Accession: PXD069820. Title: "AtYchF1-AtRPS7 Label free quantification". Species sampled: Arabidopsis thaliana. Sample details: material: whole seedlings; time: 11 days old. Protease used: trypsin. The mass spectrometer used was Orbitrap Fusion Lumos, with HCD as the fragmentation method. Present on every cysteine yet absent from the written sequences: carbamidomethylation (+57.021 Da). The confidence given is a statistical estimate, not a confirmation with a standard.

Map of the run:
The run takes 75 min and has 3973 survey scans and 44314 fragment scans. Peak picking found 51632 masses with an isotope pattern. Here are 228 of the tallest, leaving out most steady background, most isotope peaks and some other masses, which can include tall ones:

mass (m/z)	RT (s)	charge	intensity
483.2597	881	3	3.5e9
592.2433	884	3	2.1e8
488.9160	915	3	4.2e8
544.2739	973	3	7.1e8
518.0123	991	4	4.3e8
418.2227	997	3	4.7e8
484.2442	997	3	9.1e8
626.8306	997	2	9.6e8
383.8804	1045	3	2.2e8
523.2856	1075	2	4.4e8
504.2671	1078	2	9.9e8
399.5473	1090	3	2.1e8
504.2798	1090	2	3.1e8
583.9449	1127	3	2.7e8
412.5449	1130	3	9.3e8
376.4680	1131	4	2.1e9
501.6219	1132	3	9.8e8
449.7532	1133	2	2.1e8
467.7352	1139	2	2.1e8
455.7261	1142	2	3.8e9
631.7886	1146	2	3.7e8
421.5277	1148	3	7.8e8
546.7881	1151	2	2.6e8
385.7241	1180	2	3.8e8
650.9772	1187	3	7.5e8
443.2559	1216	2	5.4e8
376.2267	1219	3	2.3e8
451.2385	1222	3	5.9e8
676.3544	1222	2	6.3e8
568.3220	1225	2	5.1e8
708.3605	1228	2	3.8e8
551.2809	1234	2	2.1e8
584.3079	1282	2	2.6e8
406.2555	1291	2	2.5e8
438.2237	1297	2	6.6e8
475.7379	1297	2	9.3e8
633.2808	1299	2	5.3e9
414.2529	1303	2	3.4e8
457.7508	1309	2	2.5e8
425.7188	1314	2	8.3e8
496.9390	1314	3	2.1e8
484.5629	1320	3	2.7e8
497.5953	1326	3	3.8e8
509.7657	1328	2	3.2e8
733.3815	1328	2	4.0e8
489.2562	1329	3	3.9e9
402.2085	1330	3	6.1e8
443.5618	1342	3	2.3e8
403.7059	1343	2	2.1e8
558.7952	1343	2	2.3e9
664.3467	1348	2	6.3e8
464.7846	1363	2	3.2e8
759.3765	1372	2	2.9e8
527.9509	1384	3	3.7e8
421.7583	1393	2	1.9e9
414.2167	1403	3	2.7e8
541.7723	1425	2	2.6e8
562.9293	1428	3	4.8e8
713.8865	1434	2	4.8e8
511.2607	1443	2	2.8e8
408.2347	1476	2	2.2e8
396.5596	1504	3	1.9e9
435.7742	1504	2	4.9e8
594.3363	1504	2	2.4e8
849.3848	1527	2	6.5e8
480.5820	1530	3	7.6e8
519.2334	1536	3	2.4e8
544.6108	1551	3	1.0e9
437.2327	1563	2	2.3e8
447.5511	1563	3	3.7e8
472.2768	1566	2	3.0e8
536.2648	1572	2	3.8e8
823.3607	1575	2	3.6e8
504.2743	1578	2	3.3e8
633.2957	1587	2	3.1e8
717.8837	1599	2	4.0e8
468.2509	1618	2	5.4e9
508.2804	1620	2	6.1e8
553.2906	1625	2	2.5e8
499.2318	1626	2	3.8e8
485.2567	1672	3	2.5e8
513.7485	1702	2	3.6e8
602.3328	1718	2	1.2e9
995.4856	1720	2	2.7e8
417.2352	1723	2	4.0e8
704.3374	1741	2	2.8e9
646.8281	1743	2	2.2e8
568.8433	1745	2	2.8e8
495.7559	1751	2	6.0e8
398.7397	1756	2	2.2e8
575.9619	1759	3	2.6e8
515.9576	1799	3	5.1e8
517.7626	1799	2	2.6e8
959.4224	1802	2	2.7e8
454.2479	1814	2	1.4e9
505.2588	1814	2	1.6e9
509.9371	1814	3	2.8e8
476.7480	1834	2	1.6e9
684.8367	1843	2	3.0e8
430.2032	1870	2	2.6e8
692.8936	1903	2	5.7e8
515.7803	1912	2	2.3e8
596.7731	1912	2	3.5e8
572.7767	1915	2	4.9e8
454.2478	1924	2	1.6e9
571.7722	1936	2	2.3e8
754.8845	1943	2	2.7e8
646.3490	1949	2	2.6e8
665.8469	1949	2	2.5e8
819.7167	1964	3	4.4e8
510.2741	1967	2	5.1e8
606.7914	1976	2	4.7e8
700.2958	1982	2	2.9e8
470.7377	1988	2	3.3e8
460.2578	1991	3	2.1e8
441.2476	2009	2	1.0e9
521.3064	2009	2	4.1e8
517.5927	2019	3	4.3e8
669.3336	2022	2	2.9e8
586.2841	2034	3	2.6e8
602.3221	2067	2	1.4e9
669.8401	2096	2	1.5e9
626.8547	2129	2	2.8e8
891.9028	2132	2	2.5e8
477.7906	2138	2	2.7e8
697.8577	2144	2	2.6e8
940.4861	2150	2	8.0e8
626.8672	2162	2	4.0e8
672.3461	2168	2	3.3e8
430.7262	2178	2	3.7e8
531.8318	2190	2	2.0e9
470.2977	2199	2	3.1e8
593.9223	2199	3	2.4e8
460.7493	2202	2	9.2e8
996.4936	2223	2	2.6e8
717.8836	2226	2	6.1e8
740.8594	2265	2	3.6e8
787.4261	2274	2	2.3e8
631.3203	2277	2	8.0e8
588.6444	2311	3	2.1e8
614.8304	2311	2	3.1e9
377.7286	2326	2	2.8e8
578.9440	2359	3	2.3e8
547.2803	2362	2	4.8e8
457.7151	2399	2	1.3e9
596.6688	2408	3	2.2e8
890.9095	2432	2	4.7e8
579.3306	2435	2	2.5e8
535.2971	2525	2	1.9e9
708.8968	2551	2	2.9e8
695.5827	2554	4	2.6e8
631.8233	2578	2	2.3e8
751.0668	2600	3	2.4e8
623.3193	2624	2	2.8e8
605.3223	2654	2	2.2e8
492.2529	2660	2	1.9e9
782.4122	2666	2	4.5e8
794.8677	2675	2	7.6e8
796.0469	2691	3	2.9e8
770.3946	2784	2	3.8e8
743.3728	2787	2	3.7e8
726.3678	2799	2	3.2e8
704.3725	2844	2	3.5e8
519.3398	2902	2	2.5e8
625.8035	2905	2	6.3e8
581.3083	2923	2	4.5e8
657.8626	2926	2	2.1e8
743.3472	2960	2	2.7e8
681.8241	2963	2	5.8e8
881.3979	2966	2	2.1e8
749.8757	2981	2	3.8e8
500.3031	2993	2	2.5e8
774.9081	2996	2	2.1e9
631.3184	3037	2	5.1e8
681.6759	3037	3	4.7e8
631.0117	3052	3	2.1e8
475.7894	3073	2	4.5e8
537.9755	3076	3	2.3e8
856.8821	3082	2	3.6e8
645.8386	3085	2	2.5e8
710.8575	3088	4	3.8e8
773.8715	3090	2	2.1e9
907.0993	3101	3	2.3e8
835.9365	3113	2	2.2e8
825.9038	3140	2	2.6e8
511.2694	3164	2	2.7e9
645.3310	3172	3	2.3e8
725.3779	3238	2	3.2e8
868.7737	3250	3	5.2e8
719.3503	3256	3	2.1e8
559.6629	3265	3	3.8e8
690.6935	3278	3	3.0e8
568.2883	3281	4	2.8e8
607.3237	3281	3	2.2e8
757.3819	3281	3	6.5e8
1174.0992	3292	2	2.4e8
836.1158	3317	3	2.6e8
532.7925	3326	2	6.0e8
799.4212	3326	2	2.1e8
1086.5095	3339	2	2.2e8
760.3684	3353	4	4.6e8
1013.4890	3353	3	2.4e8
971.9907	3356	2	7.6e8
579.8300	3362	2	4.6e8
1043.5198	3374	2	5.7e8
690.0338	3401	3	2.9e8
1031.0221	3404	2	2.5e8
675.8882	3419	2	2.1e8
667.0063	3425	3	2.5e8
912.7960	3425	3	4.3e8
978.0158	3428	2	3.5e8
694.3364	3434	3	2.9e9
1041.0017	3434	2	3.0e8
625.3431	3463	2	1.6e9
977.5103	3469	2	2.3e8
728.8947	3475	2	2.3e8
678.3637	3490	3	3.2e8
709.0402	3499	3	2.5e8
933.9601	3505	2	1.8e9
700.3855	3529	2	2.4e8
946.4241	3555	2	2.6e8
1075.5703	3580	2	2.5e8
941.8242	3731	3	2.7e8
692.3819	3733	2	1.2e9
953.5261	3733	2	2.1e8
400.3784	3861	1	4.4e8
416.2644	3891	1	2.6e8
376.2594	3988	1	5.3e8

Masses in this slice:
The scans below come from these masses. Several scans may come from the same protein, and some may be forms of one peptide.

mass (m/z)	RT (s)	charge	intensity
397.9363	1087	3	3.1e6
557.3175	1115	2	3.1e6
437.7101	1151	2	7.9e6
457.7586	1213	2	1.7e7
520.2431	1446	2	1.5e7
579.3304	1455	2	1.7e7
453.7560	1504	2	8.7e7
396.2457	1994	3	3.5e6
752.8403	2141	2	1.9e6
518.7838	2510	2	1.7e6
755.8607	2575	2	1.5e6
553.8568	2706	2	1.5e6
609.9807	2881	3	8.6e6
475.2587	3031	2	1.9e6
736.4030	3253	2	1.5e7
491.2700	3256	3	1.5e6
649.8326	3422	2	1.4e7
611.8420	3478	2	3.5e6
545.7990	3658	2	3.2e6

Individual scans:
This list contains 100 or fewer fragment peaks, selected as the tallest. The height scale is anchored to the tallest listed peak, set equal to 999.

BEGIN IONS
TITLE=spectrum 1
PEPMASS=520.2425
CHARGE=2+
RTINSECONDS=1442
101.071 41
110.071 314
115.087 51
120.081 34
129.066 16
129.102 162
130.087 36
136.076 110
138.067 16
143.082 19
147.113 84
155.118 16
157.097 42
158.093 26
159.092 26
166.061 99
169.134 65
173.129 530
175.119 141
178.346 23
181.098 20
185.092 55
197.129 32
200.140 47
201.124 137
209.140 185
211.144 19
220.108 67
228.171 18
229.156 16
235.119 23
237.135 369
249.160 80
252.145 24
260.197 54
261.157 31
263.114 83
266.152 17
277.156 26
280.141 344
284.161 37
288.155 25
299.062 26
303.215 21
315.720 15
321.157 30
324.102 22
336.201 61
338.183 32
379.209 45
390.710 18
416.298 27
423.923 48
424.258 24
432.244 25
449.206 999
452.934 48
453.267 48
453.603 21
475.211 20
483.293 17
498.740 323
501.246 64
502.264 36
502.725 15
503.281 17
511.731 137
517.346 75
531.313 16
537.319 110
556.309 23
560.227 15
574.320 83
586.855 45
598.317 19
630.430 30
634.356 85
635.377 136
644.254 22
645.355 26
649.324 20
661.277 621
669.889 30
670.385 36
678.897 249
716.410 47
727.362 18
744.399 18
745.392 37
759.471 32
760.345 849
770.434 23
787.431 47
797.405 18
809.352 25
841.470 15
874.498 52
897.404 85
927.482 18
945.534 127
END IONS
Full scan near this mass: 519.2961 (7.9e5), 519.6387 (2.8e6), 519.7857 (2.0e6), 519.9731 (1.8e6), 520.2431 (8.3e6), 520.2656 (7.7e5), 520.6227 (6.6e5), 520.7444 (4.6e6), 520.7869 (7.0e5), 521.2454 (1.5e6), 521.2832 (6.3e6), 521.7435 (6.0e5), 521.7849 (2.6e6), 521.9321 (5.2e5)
Call: [Carbamyl]-VHVCYYR
Certainty: 90%
Source protein: Small ribosomal subunit protein uS4z (RPS9B, Q9LXG1)
Annotated peaks: {"Imm-H": 110.07, "a_1": 115.09, "Imm-Y": 136.08, "b_1": 143.08, "y_1-NH3": 158.09, "y_1": 175.12, "int(HV-CO)": 209.14, "int(HV)": 237.14, "a_2": 252.15, "b_2": 280.14, "y_2-NH3": 321.16, "int(CY)": 324.10, "y_2": 338.18, "b_3": 379.21, "y_6^2+": 449.21, "y_3": 501.25, "parent-NH3^2+": 511.73, "int(HVCY)": 560.23, "y_4-NH3": 644.25, "y_4": 661.28, "y_5": 760.35, "y_6": 897.40}

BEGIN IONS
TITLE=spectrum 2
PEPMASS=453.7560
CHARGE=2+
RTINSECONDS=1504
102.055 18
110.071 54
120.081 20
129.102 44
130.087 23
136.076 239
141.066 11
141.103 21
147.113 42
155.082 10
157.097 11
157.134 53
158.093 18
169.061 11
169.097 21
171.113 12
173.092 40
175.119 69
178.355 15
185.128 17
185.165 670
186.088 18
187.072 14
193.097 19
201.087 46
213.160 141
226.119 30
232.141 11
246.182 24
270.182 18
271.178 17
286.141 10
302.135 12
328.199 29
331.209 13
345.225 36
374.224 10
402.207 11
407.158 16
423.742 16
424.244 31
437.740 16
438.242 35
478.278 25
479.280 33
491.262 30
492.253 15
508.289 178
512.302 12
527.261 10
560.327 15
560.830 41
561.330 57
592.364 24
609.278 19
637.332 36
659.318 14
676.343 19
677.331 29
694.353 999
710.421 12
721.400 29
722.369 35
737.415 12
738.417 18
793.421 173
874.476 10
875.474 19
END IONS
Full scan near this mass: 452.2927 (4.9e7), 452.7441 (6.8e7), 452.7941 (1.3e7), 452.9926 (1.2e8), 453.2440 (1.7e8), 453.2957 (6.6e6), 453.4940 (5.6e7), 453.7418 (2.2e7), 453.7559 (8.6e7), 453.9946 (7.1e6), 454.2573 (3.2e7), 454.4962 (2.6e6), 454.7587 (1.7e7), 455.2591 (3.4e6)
Call: LVGEYGLR
Certainty: 99%
Source protein: Small ribosomal subunit protein uS4z (RPS9B, Q9LXG1) (or a close relative)
Annotated peaks: {"Imm-E": 102.06, "int(VG-CO)": 129.10, "Imm-Y": 136.08, "int(VG)": 157.10, "y_1-NH3": 158.09, "int(GE-H2O)": 169.06, "int(GL)": 171.11, "y_1": 175.12, "a_2": 185.17, "int(GE)": 187.07, "b_2": 213.16, "b_3": 270.18, "y_2-NH3": 271.18, "int(VGE)": 286.14, "y_3-NH3": 328.20, "y_3": 345.23, "int(GEYG)": 407.16, "y_4-NH3": 491.26, "y_4": 508.29, "y_5": 637.33, "y_6-H2O": 676.34, "y_6-NH3": 677.33, "y_6": 694.35, "y_7": 793.42}

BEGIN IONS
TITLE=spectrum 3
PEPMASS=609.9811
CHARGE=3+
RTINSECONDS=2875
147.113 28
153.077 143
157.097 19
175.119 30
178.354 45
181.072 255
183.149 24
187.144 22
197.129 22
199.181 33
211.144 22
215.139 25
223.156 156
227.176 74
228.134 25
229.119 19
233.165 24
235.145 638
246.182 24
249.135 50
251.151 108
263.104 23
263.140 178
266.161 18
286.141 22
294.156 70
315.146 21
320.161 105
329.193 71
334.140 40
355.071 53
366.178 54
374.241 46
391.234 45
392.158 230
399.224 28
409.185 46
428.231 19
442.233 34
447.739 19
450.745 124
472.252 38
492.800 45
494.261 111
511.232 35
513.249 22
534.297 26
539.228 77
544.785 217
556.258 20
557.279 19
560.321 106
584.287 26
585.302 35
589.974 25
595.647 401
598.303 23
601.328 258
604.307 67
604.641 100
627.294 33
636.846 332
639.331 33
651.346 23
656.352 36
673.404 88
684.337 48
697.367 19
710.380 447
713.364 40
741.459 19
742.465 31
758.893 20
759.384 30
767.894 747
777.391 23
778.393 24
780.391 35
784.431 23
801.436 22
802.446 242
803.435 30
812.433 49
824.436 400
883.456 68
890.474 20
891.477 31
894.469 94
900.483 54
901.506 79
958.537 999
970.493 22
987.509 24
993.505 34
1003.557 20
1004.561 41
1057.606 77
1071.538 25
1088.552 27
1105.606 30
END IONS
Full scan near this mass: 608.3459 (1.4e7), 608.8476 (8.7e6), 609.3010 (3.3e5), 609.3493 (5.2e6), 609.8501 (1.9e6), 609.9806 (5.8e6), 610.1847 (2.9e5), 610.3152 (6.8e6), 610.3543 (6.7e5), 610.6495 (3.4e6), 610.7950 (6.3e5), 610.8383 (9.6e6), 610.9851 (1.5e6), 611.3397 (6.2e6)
Call: [Carbamyl]-HIDFALTSPFGGGRPGR
Certainty: 80%
Source protein: Small ribosomal subunit protein uS4z (RPS9B, Q9LXG1), if the peptide is right
Annotated peaks: {"a_1": 153.08, "y_1": 175.12, "b_1": 181.07, "int(LT-CO)": 187.14, "int(LT-H2O)": 197.13, "int(LT)": 215.14, "int(ID)": 229.12, "int(DF)": 263.10, "a_2": 266.16, "int(TSP)": 286.14, "b_2": 294.16, "y_3": 329.19, "int(DFA)": 334.14, "int(LTSP)": 399.22, "b_3": 409.19, "y_9-NH3^2+": 442.23, "y_9^2+": 450.75, "y_10^2+": 494.26, "y_11^2+": 544.79, "b_4": 556.26, "y_12^2+": 601.33, "parent-NH3^3+": 604.31, "parent-NH3^3+ 13C": 604.64, "b_5": 627.29, "y_13^2+": 636.85, "y_7-NH3": 639.33, "y_14^2+": 710.38, "y_15-H2O^2+": 758.89, "y_15-NH3^2+": 759.38, "y_15^2+": 767.89, "y_8": 803.44, "y_16^2+": 824.44, "y_9-NH3": 883.46, "y_9": 900.48, "y_10-NH3": 970.49, "y_10": 987.51, "y_11-NH3": 1071.54, "y_11": 1088.55}

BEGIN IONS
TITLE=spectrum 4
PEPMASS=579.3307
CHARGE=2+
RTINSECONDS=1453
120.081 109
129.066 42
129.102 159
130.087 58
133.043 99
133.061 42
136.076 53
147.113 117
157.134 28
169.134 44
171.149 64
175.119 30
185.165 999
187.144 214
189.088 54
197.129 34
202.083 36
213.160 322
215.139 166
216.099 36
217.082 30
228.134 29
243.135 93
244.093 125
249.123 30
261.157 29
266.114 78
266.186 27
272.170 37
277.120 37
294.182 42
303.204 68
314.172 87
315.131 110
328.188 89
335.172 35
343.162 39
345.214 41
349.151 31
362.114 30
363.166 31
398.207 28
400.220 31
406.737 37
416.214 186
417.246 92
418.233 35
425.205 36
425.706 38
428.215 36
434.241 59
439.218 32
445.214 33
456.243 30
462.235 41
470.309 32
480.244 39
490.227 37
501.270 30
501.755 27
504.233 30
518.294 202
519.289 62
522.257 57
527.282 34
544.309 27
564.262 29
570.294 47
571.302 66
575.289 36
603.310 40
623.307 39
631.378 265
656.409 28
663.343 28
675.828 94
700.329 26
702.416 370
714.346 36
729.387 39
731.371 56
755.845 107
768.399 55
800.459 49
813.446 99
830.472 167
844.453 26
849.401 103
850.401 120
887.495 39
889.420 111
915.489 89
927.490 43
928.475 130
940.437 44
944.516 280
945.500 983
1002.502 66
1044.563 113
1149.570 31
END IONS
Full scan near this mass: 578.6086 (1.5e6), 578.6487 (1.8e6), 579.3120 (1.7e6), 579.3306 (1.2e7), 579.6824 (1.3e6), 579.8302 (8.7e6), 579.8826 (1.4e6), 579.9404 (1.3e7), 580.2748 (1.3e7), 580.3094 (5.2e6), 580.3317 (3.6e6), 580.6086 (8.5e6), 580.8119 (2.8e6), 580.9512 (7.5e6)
Call: LVDQALTNGVK
Certainty: 99%
Source protein: CBBY-like protein (CBBY, Q94K71)
Annotated peaks: {"y_1-H2O": 129.10, "y_1-NH3": 130.09, "y_1": 147.11, "a_2": 185.17, "int(LT-CO)": 187.14, "int(LT-H2O)": 197.13, "b_2": 213.16, "int(LT)": 215.14, "int(TN)": 216.10, "int(DQ)": 244.09, "y_3": 303.20, "int(DQA)": 315.13, "b_3": 328.19, "int(VDQ)": 343.16, "y_4-NH3": 400.22, "y_8-H2O^2+": 406.74, "y_4": 417.25, "int(DQAL)": 428.22, "b_4-NH3": 439.22, "b_4": 456.24, "y_5-NH3": 501.27, "y_5": 518.29, "b_5": 527.28, "y_6": 631.38, "y_7": 702.42, "y_8-NH3": 813.45, "y_8": 830.47, "y_9-H2O": 927.49, "y_9-NH3": 928.48, "y_9": 945.50, "y_10": 1044.56}
Likely also present: AGVCSNFLCNAKPGDK, charge 3, m/z 579.94; its peaks: b_2 129.07, b_3 228.13, y_4 416.21, y_5 544.31, y_7 729.39, y_8 889.42, y_9 1002.50, y_10 1149.57

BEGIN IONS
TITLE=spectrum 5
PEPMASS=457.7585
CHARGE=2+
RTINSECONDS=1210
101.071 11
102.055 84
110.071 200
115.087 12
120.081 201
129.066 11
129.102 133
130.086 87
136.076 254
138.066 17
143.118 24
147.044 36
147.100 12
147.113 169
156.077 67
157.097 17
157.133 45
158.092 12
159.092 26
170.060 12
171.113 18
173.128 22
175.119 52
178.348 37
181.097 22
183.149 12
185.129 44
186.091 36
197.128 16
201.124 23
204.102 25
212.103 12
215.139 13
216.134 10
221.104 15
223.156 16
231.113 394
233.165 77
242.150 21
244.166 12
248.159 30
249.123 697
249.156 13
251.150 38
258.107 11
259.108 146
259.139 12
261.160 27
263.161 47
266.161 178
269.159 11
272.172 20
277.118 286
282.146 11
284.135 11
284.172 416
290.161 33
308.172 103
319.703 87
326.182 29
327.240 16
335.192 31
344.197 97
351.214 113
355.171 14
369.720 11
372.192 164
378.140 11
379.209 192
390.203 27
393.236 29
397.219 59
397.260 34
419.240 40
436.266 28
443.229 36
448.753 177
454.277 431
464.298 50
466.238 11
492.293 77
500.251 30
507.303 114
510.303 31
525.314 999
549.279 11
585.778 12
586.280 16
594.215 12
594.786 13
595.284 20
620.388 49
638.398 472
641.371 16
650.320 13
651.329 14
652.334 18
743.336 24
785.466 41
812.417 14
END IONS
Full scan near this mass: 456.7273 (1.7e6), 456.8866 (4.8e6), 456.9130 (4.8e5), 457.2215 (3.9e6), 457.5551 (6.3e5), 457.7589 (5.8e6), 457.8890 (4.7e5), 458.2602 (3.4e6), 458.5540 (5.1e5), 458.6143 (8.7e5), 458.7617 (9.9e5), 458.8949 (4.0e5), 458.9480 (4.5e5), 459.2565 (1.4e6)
Call: EFIAGLHK
Certainty: 99%
Source protein: CBBY-like protein (CBBY, Q94K71)
Annotated peaks: {"int(AG-CO)": 101.07, "a_1": 102.06, "Imm-H": 110.07, "Imm-F": 120.08, "int(AG)": 129.07, "y_1-H2O": 129.10, "y_1-NH3": 130.09, "int(GL-CO)": 143.12, "y_1": 147.11, "int(IA-CO)": 157.13, "int(GL)": 171.11, "int(IA)": 185.13, "int(LH-CO)": 223.16, "int(FI-CO)": 233.17, "int(IAG)": 242.15, "a_2": 249.12, "int(LH)": 251.15, "b_2-H2O": 259.11, "int(FI)": 261.16, "y_5^2+": 263.16, "y_2-H2O": 266.16, "b_2": 277.12, "y_2": 284.17, "int(GLH)": 308.17, "y_6^2+": 319.70, "b_3-H2O": 372.19, "int(AGLH)": 379.21, "b_3": 390.20, "y_7^2+": 393.24, "y_4-H2O": 436.27, "b_4-H2O": 443.23, "parent-H2O^2+": 448.75, "y_4": 454.28, "b_5-H2O": 500.25, "y_5": 525.31, "y_6": 638.40, "y_7": 785.47}

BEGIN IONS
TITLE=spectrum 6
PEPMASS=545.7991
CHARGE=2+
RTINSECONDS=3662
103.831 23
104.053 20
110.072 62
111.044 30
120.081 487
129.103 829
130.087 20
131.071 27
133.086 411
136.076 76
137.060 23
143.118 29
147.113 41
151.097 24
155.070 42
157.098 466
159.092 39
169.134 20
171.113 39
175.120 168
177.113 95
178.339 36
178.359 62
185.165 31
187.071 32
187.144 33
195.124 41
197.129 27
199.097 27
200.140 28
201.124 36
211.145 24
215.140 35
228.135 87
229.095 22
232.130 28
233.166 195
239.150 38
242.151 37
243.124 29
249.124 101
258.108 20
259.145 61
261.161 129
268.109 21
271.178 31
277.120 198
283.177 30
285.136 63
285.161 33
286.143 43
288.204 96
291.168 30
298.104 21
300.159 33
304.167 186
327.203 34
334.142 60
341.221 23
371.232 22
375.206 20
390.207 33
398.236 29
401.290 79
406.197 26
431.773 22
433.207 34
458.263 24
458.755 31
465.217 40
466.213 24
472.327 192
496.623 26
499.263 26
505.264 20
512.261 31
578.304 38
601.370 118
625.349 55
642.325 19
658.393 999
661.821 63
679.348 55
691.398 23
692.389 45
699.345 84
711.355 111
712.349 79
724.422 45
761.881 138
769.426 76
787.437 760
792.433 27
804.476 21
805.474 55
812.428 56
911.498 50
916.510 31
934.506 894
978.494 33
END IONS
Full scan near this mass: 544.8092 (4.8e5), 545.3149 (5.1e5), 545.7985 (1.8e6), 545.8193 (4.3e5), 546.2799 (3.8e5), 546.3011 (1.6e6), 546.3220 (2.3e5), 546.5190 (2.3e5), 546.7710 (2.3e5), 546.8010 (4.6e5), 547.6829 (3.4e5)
Call: [Carbamyl]-IFEGEALLR
Certainty: 85%
Source protein: Small ribosomal subunit protein uS4z (RPS9B, Q9LXG1) (or a close relative)
Annotated peaks: {"Imm-F": 120.08, "a_1": 129.10, "b_1": 157.10, "y_1": 175.12, "int(EG)": 187.07, "int(FE-CO)": 249.12, "int(GEA)": 258.11, "y_2-NH3": 271.18, "int(FE)": 277.12, "y_2": 288.20, "b_2": 304.17, "int(FEG)": 334.14, "y_3": 401.29, "b_3": 433.21, "y_8-H2O^2+": 458.76, "y_4": 472.33, "y_5": 601.37, "y_6": 658.39, "y_7-H2O": 769.43, "y_7": 787.44, "y_8": 934.51}

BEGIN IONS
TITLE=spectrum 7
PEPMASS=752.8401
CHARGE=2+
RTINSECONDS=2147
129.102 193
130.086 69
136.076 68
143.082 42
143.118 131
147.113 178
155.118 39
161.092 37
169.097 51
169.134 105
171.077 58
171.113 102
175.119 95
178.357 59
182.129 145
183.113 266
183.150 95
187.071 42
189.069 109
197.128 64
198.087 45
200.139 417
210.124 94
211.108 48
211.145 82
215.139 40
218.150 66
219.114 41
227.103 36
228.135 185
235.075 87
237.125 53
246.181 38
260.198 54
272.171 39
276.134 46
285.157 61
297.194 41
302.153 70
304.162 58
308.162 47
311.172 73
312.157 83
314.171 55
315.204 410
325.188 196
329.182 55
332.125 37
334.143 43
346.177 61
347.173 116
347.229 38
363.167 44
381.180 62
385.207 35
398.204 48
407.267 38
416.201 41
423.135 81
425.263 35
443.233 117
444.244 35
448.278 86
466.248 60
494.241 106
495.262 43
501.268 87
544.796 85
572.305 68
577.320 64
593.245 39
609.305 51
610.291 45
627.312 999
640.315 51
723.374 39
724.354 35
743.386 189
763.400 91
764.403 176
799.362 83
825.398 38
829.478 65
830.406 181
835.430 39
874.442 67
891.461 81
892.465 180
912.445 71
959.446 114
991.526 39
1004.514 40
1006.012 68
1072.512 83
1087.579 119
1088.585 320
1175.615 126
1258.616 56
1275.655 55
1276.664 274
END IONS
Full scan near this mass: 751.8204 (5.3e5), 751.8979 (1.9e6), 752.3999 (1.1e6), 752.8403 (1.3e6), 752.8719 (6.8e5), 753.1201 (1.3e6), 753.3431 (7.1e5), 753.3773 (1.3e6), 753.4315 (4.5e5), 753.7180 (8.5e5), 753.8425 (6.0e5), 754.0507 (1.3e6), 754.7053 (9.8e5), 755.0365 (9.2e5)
Call: AVFDCIGDPPEER
Certainty: 99%
Source protein: CBBY-like protein (CBBY, Q94K71)
Annotated peaks: {"a_2": 143.12, "b_2": 171.11, "y_1": 175.12, "y_2": 304.16, "b_5": 593.25, "y_5-H2O": 609.31, "y_5-NH3": 610.29, "y_5": 627.31, "y_7": 799.36, "y_8": 912.45}

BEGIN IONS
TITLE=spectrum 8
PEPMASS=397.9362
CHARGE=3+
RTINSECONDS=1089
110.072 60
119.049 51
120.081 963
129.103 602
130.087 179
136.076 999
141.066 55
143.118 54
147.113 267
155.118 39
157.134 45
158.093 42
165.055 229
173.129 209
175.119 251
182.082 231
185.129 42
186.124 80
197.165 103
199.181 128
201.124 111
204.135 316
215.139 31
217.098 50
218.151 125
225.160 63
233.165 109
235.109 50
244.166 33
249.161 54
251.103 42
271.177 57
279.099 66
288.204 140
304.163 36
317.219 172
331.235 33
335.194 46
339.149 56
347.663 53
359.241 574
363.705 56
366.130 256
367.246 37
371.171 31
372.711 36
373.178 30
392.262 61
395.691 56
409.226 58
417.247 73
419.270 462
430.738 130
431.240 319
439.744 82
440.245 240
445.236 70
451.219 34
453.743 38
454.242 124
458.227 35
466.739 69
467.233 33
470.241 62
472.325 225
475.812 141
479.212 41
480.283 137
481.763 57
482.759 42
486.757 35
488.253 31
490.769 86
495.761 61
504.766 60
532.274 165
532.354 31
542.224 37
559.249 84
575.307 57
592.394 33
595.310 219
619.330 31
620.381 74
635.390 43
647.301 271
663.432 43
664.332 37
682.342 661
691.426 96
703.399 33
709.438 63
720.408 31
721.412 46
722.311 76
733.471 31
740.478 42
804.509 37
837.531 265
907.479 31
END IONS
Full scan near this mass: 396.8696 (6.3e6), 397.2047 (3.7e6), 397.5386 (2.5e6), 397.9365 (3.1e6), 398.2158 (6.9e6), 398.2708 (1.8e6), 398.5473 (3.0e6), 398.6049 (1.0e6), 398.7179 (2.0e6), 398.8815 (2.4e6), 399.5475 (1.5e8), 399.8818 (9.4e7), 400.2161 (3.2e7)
Call: KLLPLRPGVAK
Certainty: 99%
Source protein: CBBY-like protein (CBBY, Q94K71)
Annotated peaks: {"y_1-H2O": 129.10, "y_1-NH3": 130.09, "y_1": 147.11, "y_2-NH3": 201.12, "y_2": 218.15, "b_2-NH3": 225.16, "y_3": 317.22, "parent-NH3^3+": 392.26, "y_8^2+": 419.27, "y_9^2+": 475.81, "y_10^2+": 532.35, "y_7": 740.48, "y_8": 837.53}
Likely also present: GKDGSNYIALR, charge 3, m/z 398.55; its peaks: y_1 175.12, b_2 186.12, y_2 288.20, y_3 359.24, y_4 472.33, b_6 559.25, y_5 635.39, b_7 722.31

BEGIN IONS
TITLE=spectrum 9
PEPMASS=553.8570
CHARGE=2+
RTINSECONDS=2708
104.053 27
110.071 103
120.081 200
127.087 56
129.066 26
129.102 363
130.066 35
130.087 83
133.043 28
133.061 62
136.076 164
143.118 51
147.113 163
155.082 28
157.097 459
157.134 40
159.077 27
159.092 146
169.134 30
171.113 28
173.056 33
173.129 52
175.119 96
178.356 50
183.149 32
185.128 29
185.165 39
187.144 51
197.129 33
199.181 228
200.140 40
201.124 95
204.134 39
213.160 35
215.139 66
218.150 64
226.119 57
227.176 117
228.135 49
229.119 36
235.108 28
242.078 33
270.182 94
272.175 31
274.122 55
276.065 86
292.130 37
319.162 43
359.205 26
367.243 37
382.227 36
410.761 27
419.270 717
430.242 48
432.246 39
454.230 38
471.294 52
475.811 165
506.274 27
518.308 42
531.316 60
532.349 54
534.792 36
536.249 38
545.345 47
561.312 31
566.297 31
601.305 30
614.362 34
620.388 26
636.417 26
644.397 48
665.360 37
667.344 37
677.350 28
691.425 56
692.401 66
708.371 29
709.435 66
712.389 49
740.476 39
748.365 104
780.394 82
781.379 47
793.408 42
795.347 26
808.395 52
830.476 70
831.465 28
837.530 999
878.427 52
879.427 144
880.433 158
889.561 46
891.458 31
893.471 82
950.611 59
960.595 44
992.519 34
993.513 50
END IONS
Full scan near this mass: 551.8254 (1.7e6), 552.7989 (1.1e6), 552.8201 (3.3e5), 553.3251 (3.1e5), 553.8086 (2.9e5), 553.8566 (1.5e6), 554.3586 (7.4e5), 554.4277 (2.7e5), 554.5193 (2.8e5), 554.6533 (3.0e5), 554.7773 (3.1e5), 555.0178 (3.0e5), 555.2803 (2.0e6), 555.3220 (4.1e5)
Relative to scan 8, this peptide measures about 85.09 Da lighter. Recurring here: that scan's y_1, y_2, y_7, y_8, y_8^2+ and y_9^2+.
Call: [Carbamyl]-LLPLRPGVAK
Certainty: 90%
Source protein: CBBY-like protein (CBBY, Q94K71)
Annotated peaks: {"int(PG-CO)": 127.09, "a_1": 129.10, "y_1-NH3": 130.09, "int(VA-CO)": 143.12, "y_1": 147.11, "int(PG)": 155.08, "b_1": 157.10, "int(VA)": 171.11, "y_2-H2O": 200.14, "y_2-NH3": 201.12, "y_2": 218.15, "int(GVA)": 228.14, "b_2": 270.18, "b_6^2+": 367.24, "y_8-NH3^2+": 410.76, "y_8^2+": 419.27, "y_5": 471.29, "y_9^2+": 475.81, "parent-NH3^2+": 545.35, "int(PLRPGV)": 620.39, "b_5": 636.42, "y_7": 740.48, "y_8": 837.53, "b_8": 889.56, "y_9": 950.61, "b_9": 960.60}

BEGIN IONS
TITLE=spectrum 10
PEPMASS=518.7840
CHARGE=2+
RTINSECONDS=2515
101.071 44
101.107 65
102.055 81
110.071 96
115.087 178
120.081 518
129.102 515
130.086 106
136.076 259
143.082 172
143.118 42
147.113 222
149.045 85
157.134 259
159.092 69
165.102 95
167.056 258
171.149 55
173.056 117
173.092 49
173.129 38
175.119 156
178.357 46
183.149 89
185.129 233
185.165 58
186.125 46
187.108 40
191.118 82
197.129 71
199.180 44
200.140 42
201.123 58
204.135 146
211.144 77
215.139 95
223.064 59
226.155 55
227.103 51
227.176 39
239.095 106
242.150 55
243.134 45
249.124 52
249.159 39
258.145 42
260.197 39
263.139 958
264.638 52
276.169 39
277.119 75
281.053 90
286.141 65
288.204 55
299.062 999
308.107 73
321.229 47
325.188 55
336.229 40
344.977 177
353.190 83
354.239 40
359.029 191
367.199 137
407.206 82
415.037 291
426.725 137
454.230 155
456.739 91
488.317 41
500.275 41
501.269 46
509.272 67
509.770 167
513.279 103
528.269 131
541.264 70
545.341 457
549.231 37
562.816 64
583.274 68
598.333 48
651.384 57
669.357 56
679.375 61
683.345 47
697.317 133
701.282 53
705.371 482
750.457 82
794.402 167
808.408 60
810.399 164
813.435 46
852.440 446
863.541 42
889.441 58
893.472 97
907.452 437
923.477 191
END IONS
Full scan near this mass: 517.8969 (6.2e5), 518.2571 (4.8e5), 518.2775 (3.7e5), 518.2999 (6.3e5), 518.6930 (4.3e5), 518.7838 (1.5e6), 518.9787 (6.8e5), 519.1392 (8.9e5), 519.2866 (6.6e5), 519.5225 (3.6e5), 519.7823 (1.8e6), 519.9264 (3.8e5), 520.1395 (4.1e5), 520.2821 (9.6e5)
Call: LAFCGSLLR
Certainty: 99%
Source protein: CBBY-like protein (CBBY, Q94K71)
Annotated peaks: {"Imm-F": 120.08, "a_2": 157.13, "y_1": 175.12, "b_2": 185.13, "int(GSL)": 258.15, "y_2": 288.20, "y_6^2+": 353.19, "y_7^2+": 426.73, "y_4": 488.32, "y_5": 545.34, "y_6": 705.37, "y_7": 852.44, "y_8": 923.48}

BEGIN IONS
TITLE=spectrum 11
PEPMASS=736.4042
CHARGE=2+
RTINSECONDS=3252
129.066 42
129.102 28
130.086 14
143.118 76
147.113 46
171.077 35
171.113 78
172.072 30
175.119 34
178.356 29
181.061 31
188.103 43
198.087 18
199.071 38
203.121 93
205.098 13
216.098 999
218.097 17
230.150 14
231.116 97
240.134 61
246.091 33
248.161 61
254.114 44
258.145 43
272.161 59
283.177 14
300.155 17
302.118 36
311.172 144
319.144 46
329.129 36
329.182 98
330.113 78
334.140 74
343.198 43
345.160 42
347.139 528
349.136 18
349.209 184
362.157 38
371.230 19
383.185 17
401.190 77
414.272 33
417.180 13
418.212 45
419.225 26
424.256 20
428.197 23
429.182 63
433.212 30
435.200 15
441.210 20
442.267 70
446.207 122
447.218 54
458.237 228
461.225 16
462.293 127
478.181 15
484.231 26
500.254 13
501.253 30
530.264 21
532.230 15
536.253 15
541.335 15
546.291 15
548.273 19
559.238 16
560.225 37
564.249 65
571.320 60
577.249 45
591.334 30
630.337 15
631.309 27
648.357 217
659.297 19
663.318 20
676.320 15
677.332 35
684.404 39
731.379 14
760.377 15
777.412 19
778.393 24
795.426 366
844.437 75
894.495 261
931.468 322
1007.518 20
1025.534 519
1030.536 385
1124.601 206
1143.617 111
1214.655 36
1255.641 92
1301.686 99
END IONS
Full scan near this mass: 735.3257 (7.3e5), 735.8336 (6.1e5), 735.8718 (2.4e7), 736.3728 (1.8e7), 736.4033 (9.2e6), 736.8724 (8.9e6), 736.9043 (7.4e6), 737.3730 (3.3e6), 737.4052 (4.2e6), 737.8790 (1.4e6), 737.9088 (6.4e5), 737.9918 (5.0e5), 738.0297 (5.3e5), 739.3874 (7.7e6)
Call: AVSAIVSCLLGPER
Certainty: 99%
Source protein: CBBY-like protein (CBBY, Q94K71)
Annotated peaks: {"a_2": 143.12, "b_2": 171.11, "y_1": 175.12, "a_3": 230.15, "b_3-H2O": 240.13, "b_3": 258.15, "int(SAI)": 272.16, "b_4-H2O": 311.17, "b_4": 329.18, "int(VSAI)": 371.23, "a_5": 414.27, "b_5-H2O": 424.26, "y_4-NH3": 441.21, "b_5": 442.27, "y_4": 458.24, "b_6": 541.34, "y_5": 571.32, "y_6": 684.40, "y_7": 844.44, "y_8": 931.47, "y_9": 1030.54, "y_10": 1143.62, "y_11": 1214.66, "y_12": 1301.69}
Likely also present: TNMVMVFGEITTK, charge 2, m/z 735.87; its peaks: y_1 147.11, b_2 216.10, y_2 248.16, b_3 347.14, y_3 349.21, b_4 446.21, y_4 462.29, b_5 577.25, y_5 591.33, y_6 648.36, b_6 676.32, y_7 795.43, y_8 894.50, y_9 1025.53, y_10 1124.60, y_11 1255.64

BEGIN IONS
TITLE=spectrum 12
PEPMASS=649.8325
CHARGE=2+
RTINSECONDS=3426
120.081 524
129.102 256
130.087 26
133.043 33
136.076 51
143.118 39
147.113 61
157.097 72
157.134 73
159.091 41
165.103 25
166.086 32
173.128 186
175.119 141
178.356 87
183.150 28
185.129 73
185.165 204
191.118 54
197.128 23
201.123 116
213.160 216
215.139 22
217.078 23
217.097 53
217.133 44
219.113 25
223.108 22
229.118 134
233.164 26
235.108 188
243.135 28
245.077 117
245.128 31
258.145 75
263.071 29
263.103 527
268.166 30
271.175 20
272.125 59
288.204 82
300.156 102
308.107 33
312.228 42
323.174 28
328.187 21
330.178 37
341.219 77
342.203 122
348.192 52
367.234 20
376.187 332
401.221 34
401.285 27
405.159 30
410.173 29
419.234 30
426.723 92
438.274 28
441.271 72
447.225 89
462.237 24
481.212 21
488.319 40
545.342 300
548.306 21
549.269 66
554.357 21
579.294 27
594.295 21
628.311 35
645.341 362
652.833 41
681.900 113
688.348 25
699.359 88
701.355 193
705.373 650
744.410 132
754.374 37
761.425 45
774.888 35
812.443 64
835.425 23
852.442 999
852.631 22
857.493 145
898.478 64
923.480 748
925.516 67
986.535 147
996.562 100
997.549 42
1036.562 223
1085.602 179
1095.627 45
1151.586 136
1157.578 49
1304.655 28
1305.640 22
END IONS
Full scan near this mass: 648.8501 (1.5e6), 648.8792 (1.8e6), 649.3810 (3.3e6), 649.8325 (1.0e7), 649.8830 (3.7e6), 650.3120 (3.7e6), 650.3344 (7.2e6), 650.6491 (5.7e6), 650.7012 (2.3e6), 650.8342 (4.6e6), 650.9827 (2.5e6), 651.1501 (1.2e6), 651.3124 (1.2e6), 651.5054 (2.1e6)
Against scan 10, this peptide measures about 262.10 Da heavier. The peaks in common include scan 10's y_1, y_2, y_4, y_5, y_6, y_7, y_7^2+ and y_8. Shifted by that mass: that scan's b_2 to 447.23 (b_4 here).
Call: FDLAFCGSLLR
Certainty: 99%
Source protein: CBBY-like protein (CBBY, Q94K71)
Annotated peaks: {"Imm-F": 120.08, "Imm-C(cam)": 133.04, "int(LA-CO)": 157.13, "int(SL-CO)": 173.13, "y_1": 175.12, "int(LA)": 185.13, "int(AF-CO)": 191.12, "int(SL)": 201.12, "int(AF)": 219.11, "int(DL)": 229.12, "a_2": 235.11, "int(GSL)": 258.15, "b_2": 263.10, "y_2-NH3": 271.18, "y_2": 288.20, "int(DLA)": 300.16, "int(FC)": 308.11, "a_3": 348.19, "b_3": 376.19, "y_3": 401.29, "y_7^2+": 426.72, "b_4": 447.23, "y_4": 488.32, "y_5": 545.34, "b_5": 594.30, "y_6-NH3": 688.35, "y_6": 705.37, "y_7": 852.44, "y_8": 923.48, "y_9": 1036.56, "y_10": 1151.59}
Likely also present: GVDEFPFCVHLVSWEK, charge 3, m/z 650.31; its peaks: y_1 147.11, b_2 157.10, b_3 272.13, y_3 462.24, y_4 549.27, y_6 761.43, y_7 898.48, y_8 997.55, y_9 1157.58, y_10 1304.66

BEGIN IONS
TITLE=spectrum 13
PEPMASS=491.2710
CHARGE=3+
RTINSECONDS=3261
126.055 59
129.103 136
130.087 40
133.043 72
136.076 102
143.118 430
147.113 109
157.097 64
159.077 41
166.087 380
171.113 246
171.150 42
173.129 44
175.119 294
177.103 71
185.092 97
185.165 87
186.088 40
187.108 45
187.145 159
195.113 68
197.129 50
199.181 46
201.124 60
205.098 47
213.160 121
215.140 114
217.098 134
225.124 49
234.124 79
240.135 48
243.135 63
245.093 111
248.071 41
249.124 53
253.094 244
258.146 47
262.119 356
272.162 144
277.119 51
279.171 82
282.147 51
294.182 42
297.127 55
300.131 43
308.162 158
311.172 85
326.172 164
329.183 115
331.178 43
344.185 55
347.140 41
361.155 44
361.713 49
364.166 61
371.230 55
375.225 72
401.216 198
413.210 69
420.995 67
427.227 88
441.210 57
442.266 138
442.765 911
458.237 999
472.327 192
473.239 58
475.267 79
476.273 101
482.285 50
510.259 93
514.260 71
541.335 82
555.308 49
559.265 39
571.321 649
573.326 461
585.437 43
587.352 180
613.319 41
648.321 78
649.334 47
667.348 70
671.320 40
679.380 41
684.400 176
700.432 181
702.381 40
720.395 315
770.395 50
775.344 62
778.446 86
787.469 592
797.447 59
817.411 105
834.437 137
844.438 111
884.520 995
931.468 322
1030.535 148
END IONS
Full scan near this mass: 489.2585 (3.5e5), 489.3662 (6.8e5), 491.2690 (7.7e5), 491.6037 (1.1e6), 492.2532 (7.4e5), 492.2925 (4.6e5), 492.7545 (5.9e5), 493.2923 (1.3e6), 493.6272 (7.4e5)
Same neutral mass as scan 11, in a different charge state and at about the same time. Shared peaks include scan 11's b_6, y_1, y_4, y_5, y_6, y_7, y_8 and y_9.
Call: AVSAIVSCLLGPER
Certainty: 99%
Source protein: CBBY-like protein (CBBY, Q94K71)
Annotated peaks: {"Imm-C(cam)": 133.04, "a_2": 143.12, "b_2": 171.11, "y_1": 175.12, "b_3-H2O": 240.14, "b_3": 258.15, "int(SAI)": 272.16, "b_4-H2O": 311.17, "b_4": 329.18, "int(VSC)": 347.14, "int(SCL)": 361.16, "int(VSAI)": 371.23, "y_3": 401.22, "y_4-NH3": 441.21, "b_5": 442.27, "y_4": 458.24, "b_6": 541.34, "y_5": 571.32, "y_6": 684.40, "b_8-H2O": 770.40, "y_7": 844.44, "y_8": 931.47, "y_9": 1030.54}

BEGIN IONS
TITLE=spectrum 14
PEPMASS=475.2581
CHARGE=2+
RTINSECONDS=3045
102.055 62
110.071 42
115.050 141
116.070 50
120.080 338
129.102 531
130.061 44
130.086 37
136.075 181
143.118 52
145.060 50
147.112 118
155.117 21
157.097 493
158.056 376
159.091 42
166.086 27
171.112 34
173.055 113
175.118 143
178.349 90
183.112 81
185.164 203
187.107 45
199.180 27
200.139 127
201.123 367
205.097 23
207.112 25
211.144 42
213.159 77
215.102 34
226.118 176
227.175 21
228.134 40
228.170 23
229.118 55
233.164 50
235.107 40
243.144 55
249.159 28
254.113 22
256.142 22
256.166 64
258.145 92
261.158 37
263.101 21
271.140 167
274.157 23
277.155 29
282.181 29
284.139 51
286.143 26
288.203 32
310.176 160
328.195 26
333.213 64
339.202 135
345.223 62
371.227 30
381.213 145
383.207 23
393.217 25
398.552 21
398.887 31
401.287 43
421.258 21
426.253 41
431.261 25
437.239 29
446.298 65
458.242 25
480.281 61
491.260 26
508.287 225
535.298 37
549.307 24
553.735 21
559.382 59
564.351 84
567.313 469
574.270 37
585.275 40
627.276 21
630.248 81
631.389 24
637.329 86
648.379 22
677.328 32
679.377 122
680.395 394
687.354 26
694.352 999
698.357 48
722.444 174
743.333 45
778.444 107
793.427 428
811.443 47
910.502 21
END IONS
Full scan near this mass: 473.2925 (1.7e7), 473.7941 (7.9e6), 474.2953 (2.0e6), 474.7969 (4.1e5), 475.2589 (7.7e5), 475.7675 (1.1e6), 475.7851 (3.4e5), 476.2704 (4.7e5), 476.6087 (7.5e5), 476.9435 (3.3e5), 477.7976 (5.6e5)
Relative to scan 2, the neutral mass is about 43.00 Da heavier. The peaks in common include scan 2's y_1, y_3, y_4, y_5, y_6 and y_7. Moved by the same mass: that scan's b_2 to 256.17.
Call: [Carbamyl]-LVGEYGLR
Certainty: 90%
Source protein: Small ribosomal subunit protein uS4z (RPS9B, Q9LXG1) (or a close relative)
Annotated peaks: {"Imm-E": 102.06, "a_1": 129.10, "Imm-Y": 136.08, "b_1": 157.10, "y_1": 175.12, "a_2": 228.17, "b_2": 256.17, "y_2": 288.20, "y_3-NH3": 328.20, "y_3": 345.22, "y_4-NH3": 491.26, "y_4": 508.29, "y_5": 637.33, "y_6-NH3": 677.33, "y_6": 694.35, "y_7": 793.43}

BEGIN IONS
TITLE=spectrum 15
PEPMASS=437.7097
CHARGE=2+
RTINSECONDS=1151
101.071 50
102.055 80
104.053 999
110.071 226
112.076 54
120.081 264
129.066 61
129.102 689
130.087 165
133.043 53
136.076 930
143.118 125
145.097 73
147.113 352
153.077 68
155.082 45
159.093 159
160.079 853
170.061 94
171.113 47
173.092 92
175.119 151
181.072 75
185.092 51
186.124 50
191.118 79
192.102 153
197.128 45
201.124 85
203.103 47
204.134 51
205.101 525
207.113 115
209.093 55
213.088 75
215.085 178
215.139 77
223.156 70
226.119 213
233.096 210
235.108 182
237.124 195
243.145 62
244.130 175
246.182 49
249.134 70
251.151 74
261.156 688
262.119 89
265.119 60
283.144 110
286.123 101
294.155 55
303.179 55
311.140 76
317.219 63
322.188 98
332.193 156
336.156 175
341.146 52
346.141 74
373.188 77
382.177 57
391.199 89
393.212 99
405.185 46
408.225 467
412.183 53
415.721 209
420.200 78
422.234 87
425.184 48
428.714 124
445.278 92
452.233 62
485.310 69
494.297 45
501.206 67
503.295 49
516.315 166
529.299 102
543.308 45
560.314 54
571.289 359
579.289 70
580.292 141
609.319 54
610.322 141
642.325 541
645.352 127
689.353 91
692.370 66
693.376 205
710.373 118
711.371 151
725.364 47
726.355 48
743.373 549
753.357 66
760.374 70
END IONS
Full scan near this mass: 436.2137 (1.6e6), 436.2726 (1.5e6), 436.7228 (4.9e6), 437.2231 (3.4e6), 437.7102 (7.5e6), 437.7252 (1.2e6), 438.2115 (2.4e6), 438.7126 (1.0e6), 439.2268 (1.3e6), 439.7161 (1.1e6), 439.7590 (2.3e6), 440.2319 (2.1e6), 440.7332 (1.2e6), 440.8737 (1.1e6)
Call: MTAYFNK
Certainty: 99%
Source protein: CBBY-like protein (CBBY, Q94K71)
Annotated peaks: {"Imm-M": 104.05, "Imm-F": 120.08, "y_1-H2O": 129.10, "y_1-NH3": 130.09, "Imm-Y": 136.08, "int(TA-CO)": 145.10, "y_1": 147.11, "int(TA-H2O)": 155.08, "int(TA)": 173.09, "a_2": 205.10, "int(AY-CO)": 207.11, "b_2-H2O": 215.09, "b_2": 233.10, "int(AY)": 235.11, "y_2-H2O": 243.15, "y_2-NH3": 244.13, "y_2": 261.16, "int(FN)": 262.12, "int(YF-CO)": 283.14, "b_3-H2O": 286.12, "int(YF)": 311.14, "int(TAY)": 336.16, "int(AYF)": 382.18, "y_3-NH3": 391.20, "y_3": 408.23, "int(YFN)": 425.18, "y_4": 571.29, "y_5": 642.33, "y_6-H2O": 725.36, "y_6": 743.37}

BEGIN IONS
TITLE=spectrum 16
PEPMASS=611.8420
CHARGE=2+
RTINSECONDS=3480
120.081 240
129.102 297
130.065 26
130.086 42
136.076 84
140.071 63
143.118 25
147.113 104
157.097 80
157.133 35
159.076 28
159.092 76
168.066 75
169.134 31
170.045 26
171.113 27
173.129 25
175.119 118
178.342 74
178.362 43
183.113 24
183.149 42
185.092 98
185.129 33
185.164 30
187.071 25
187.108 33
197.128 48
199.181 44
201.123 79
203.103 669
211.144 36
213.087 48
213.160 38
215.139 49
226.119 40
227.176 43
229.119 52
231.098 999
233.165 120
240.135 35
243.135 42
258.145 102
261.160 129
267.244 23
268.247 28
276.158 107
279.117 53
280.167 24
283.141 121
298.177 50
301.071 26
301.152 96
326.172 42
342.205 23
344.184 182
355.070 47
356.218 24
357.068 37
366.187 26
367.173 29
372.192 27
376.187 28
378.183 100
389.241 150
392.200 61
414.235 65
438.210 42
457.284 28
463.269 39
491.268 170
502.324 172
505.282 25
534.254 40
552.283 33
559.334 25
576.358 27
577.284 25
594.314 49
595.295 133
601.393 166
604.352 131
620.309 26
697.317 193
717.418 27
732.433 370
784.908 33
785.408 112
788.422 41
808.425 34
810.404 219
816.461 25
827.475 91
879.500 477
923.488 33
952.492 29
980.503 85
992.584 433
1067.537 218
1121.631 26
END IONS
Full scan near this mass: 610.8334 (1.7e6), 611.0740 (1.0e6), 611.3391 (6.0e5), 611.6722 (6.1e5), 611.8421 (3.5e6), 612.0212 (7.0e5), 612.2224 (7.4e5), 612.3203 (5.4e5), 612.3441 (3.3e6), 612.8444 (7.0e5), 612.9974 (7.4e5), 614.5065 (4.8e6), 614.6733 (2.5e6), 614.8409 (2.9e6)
Call: TELFMVLIEK
Certainty: 99%
Source protein: CBBY-like protein (CBBY, Q94K71)
Annotated peaks: {"Imm-F": 120.08, "y_1-H2O": 129.10, "y_1-NH3": 130.09, "y_1": 147.11, "int(VL-CO)": 185.16, "int(LI-CO)": 199.18, "a_2": 203.10, "b_2-H2O": 213.09, "int(VL)": 213.16, "int(EL-CO)": 215.14, "int(LI)": 227.18, "b_2": 231.10, "int(LF-CO)": 233.17, "int(EL)": 243.14, "y_2-H2O": 258.15, "int(LF)": 261.16, "y_2": 276.16, "int(FM)": 279.12, "b_3-H2O": 326.17, "b_3": 344.18, "int(LIE)": 356.22, "int(FMV)": 378.18, "y_3": 389.24, "int(LFM)": 392.20, "int(MVLI)": 457.28, "int(LFMV)": 491.27, "y_4": 502.32, "y_5": 601.39, "y_6": 732.43, "y_7": 879.50, "y_8": 992.58, "y_9": 1121.63}

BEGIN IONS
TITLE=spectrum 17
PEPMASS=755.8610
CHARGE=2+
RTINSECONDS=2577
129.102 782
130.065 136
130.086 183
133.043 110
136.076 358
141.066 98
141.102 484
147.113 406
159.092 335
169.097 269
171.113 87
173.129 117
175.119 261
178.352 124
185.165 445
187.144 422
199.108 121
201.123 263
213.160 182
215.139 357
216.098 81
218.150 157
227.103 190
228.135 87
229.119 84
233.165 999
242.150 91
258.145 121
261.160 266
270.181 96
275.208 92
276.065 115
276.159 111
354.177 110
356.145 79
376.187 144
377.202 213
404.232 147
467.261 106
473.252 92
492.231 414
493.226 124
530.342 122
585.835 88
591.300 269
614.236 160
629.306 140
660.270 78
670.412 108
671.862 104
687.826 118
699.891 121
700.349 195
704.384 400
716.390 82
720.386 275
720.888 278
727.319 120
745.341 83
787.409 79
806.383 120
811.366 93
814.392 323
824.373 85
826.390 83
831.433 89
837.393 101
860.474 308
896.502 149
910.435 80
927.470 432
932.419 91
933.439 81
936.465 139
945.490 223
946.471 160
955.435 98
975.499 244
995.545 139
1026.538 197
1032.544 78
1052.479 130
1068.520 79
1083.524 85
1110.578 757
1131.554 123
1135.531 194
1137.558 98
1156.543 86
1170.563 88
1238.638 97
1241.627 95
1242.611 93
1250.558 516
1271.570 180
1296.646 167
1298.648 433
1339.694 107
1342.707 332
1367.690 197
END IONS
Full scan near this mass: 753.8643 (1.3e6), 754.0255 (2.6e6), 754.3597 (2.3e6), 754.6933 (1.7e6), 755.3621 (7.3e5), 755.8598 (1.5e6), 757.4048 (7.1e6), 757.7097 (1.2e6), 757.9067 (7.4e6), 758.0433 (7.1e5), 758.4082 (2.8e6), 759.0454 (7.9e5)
Call: LFDCDGVLVDTEK
Certainty: 99%
Source protein: CBBY-like protein (CBBY, Q94K71)
Annotated peaks: {"y_1-H2O": 129.10, "y_1-NH3": 130.09, "Imm-C(cam)": 133.04, "y_1": 147.11, "a_2": 233.17, "y_2-H2O": 258.15, "b_2": 261.16, "int(GVL)": 270.18, "y_2": 276.16, "b_3": 376.19, "y_3": 377.20, "y_4": 492.23, "y_5": 591.30, "y_6": 704.38, "y_8": 860.47, "y_9": 975.50, "y_10": 1135.53, "y_11": 1250.56}

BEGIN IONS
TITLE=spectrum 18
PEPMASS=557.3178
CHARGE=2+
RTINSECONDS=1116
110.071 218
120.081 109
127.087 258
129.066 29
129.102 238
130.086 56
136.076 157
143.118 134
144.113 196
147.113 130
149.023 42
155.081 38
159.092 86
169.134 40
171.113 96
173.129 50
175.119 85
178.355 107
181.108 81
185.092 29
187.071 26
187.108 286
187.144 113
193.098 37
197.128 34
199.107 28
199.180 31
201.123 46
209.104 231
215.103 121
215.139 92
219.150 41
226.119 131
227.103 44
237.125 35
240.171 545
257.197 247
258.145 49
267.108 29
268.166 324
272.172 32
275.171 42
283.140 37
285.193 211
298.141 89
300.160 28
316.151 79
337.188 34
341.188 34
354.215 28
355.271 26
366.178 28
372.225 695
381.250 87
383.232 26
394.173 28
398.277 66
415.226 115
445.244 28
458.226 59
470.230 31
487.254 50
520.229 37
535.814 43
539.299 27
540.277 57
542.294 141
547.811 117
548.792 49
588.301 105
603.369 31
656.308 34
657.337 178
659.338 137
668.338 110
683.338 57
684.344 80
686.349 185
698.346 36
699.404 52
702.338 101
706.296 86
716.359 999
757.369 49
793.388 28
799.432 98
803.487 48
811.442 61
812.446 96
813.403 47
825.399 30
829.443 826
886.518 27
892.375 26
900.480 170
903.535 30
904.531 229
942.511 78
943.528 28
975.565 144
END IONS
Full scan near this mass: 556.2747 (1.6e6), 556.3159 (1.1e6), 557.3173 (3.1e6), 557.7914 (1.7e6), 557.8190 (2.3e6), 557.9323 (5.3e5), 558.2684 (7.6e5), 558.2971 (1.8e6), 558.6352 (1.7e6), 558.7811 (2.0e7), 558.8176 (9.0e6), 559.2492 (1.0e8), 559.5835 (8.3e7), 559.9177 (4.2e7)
Call: KKDDPNVGIK
Certainty: 90%
Source protein: Probable galactinol--sucrose galactosyltransferase 6 (RFS6, Q8RX87)
Annotated peaks: {"y_1-H2O": 129.10, "y_1-NH3": 130.09, "y_1": 147.11, "b_2-NH3": 240.17, "b_2": 257.20, "b_3-H2O": 354.22, "b_3": 372.23, "y_4-H2O": 398.28, "b_4-NH3": 470.23, "b_4": 487.25, "b_6": 698.35}

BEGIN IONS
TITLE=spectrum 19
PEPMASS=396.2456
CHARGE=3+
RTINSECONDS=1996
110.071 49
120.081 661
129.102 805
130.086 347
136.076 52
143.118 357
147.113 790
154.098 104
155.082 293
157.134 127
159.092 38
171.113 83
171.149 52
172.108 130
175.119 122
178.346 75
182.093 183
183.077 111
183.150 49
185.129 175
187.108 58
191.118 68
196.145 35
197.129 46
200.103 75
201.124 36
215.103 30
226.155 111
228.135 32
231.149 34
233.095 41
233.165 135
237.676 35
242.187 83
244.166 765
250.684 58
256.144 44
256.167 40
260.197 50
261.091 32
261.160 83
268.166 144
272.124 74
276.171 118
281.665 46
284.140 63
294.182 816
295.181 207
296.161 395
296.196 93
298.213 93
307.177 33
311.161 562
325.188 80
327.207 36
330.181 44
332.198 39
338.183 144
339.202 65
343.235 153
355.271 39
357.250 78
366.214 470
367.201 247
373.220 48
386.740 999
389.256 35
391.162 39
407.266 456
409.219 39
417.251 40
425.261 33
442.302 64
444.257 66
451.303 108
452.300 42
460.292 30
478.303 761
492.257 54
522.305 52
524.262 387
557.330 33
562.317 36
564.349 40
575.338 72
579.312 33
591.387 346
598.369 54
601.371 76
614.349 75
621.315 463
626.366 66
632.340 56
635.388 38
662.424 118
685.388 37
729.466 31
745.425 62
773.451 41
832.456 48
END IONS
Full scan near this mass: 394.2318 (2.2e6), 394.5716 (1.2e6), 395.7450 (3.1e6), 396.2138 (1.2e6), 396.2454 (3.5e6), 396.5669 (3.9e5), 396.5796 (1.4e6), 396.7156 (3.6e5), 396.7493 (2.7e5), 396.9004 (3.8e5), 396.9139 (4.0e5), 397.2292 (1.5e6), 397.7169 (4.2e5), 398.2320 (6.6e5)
Call: IKIFAGDVVPK
Certainty: 99%
Source protein: CBBY-like protein (CBBY, Q94K71)
Annotated peaks: {"Imm-F": 120.08, "y_1-H2O": 129.10, "y_1-NH3": 130.09, "y_1": 147.11, "y_2-H2O": 226.16, "b_2": 242.19, "y_2": 244.17, "int(GDV)": 272.12, "int(VVP)": 296.20, "int(IFA)": 332.20, "y_3": 343.24, "b_3": 355.27, "b_7^2+": 373.22, "int(KIF)": 389.26, "int(FAGD)": 391.16, "y_4": 442.30, "int(KIFA)": 460.29, "y_5": 557.33, "y_6": 614.35, "y_7": 685.39, "b_7": 745.43, "y_8": 832.46}
Likely also present: QALALFK, charge 2, m/z 395.74; its peaks: b_2 200.10, y_2 294.18, y_3 407.27, y_4 478.30, y_5 591.39, y_6 662.42

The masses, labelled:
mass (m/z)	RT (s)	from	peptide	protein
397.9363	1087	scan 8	KLLPLRPGVAK	CBBY
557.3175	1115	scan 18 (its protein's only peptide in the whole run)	KKDDPNVGIK	RFS6 (rests on one peptide)
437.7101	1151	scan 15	MTAYFNK	CBBY
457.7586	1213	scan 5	EFIAGLHK	CBBY
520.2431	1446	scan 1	[Carbamyl]-VHVCYYR	RPS9B
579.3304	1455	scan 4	LVDQALTNGVK	CBBY
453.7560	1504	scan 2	LVGEYGLR	RPS9B (or a close relative)
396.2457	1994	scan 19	IKIFAGDVVPK	CBBY
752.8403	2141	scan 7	AVFDCIGDPPEER	CBBY
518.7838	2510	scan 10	LAFCGSLLR	CBBY
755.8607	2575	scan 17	LFDCDGVLVDTEK	CBBY
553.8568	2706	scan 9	[Carbamyl]-LLPLRPGVAK	CBBY
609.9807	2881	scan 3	[Carbamyl]-HIDFALTSPFGGGRPGR (uncertain)	RPS9B, if the peptide is right
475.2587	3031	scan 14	[Carbamyl]-LVGEYGLR	RPS9B (or a close relative)
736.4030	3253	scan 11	AVSAIVSCLLGPER	CBBY
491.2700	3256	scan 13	AVSAIVSCLLGPER	CBBY
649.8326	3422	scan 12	FDLAFCGSLLR	CBBY
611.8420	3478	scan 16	TELFMVLIEK	CBBY
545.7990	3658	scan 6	[Carbamyl]-IFEGEALLR	RPS9B (or a close relative)

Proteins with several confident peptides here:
- Scans 1, 2, 6 and 14: 3 peptides of Small ribosomal subunit protein uS4z (RPS9B, Q9LXG1). These scans cover residues 2-8, 32-39 and 72-80 of its 198 residues. 2 of the peptides could also come from a close relative. Scan 3 may belong here too.
- Scans 4, 5, 7, 8, 9, 10, 11, 12, 13, 15, 16, 17 and 19: 12 peptides of CBBY-like protein (CBBY, Q94K71). These scans cover residues 80-92, 130-136, 152-159, 162-193, 204-217, 221-231 and 291-314 of its 319 residues.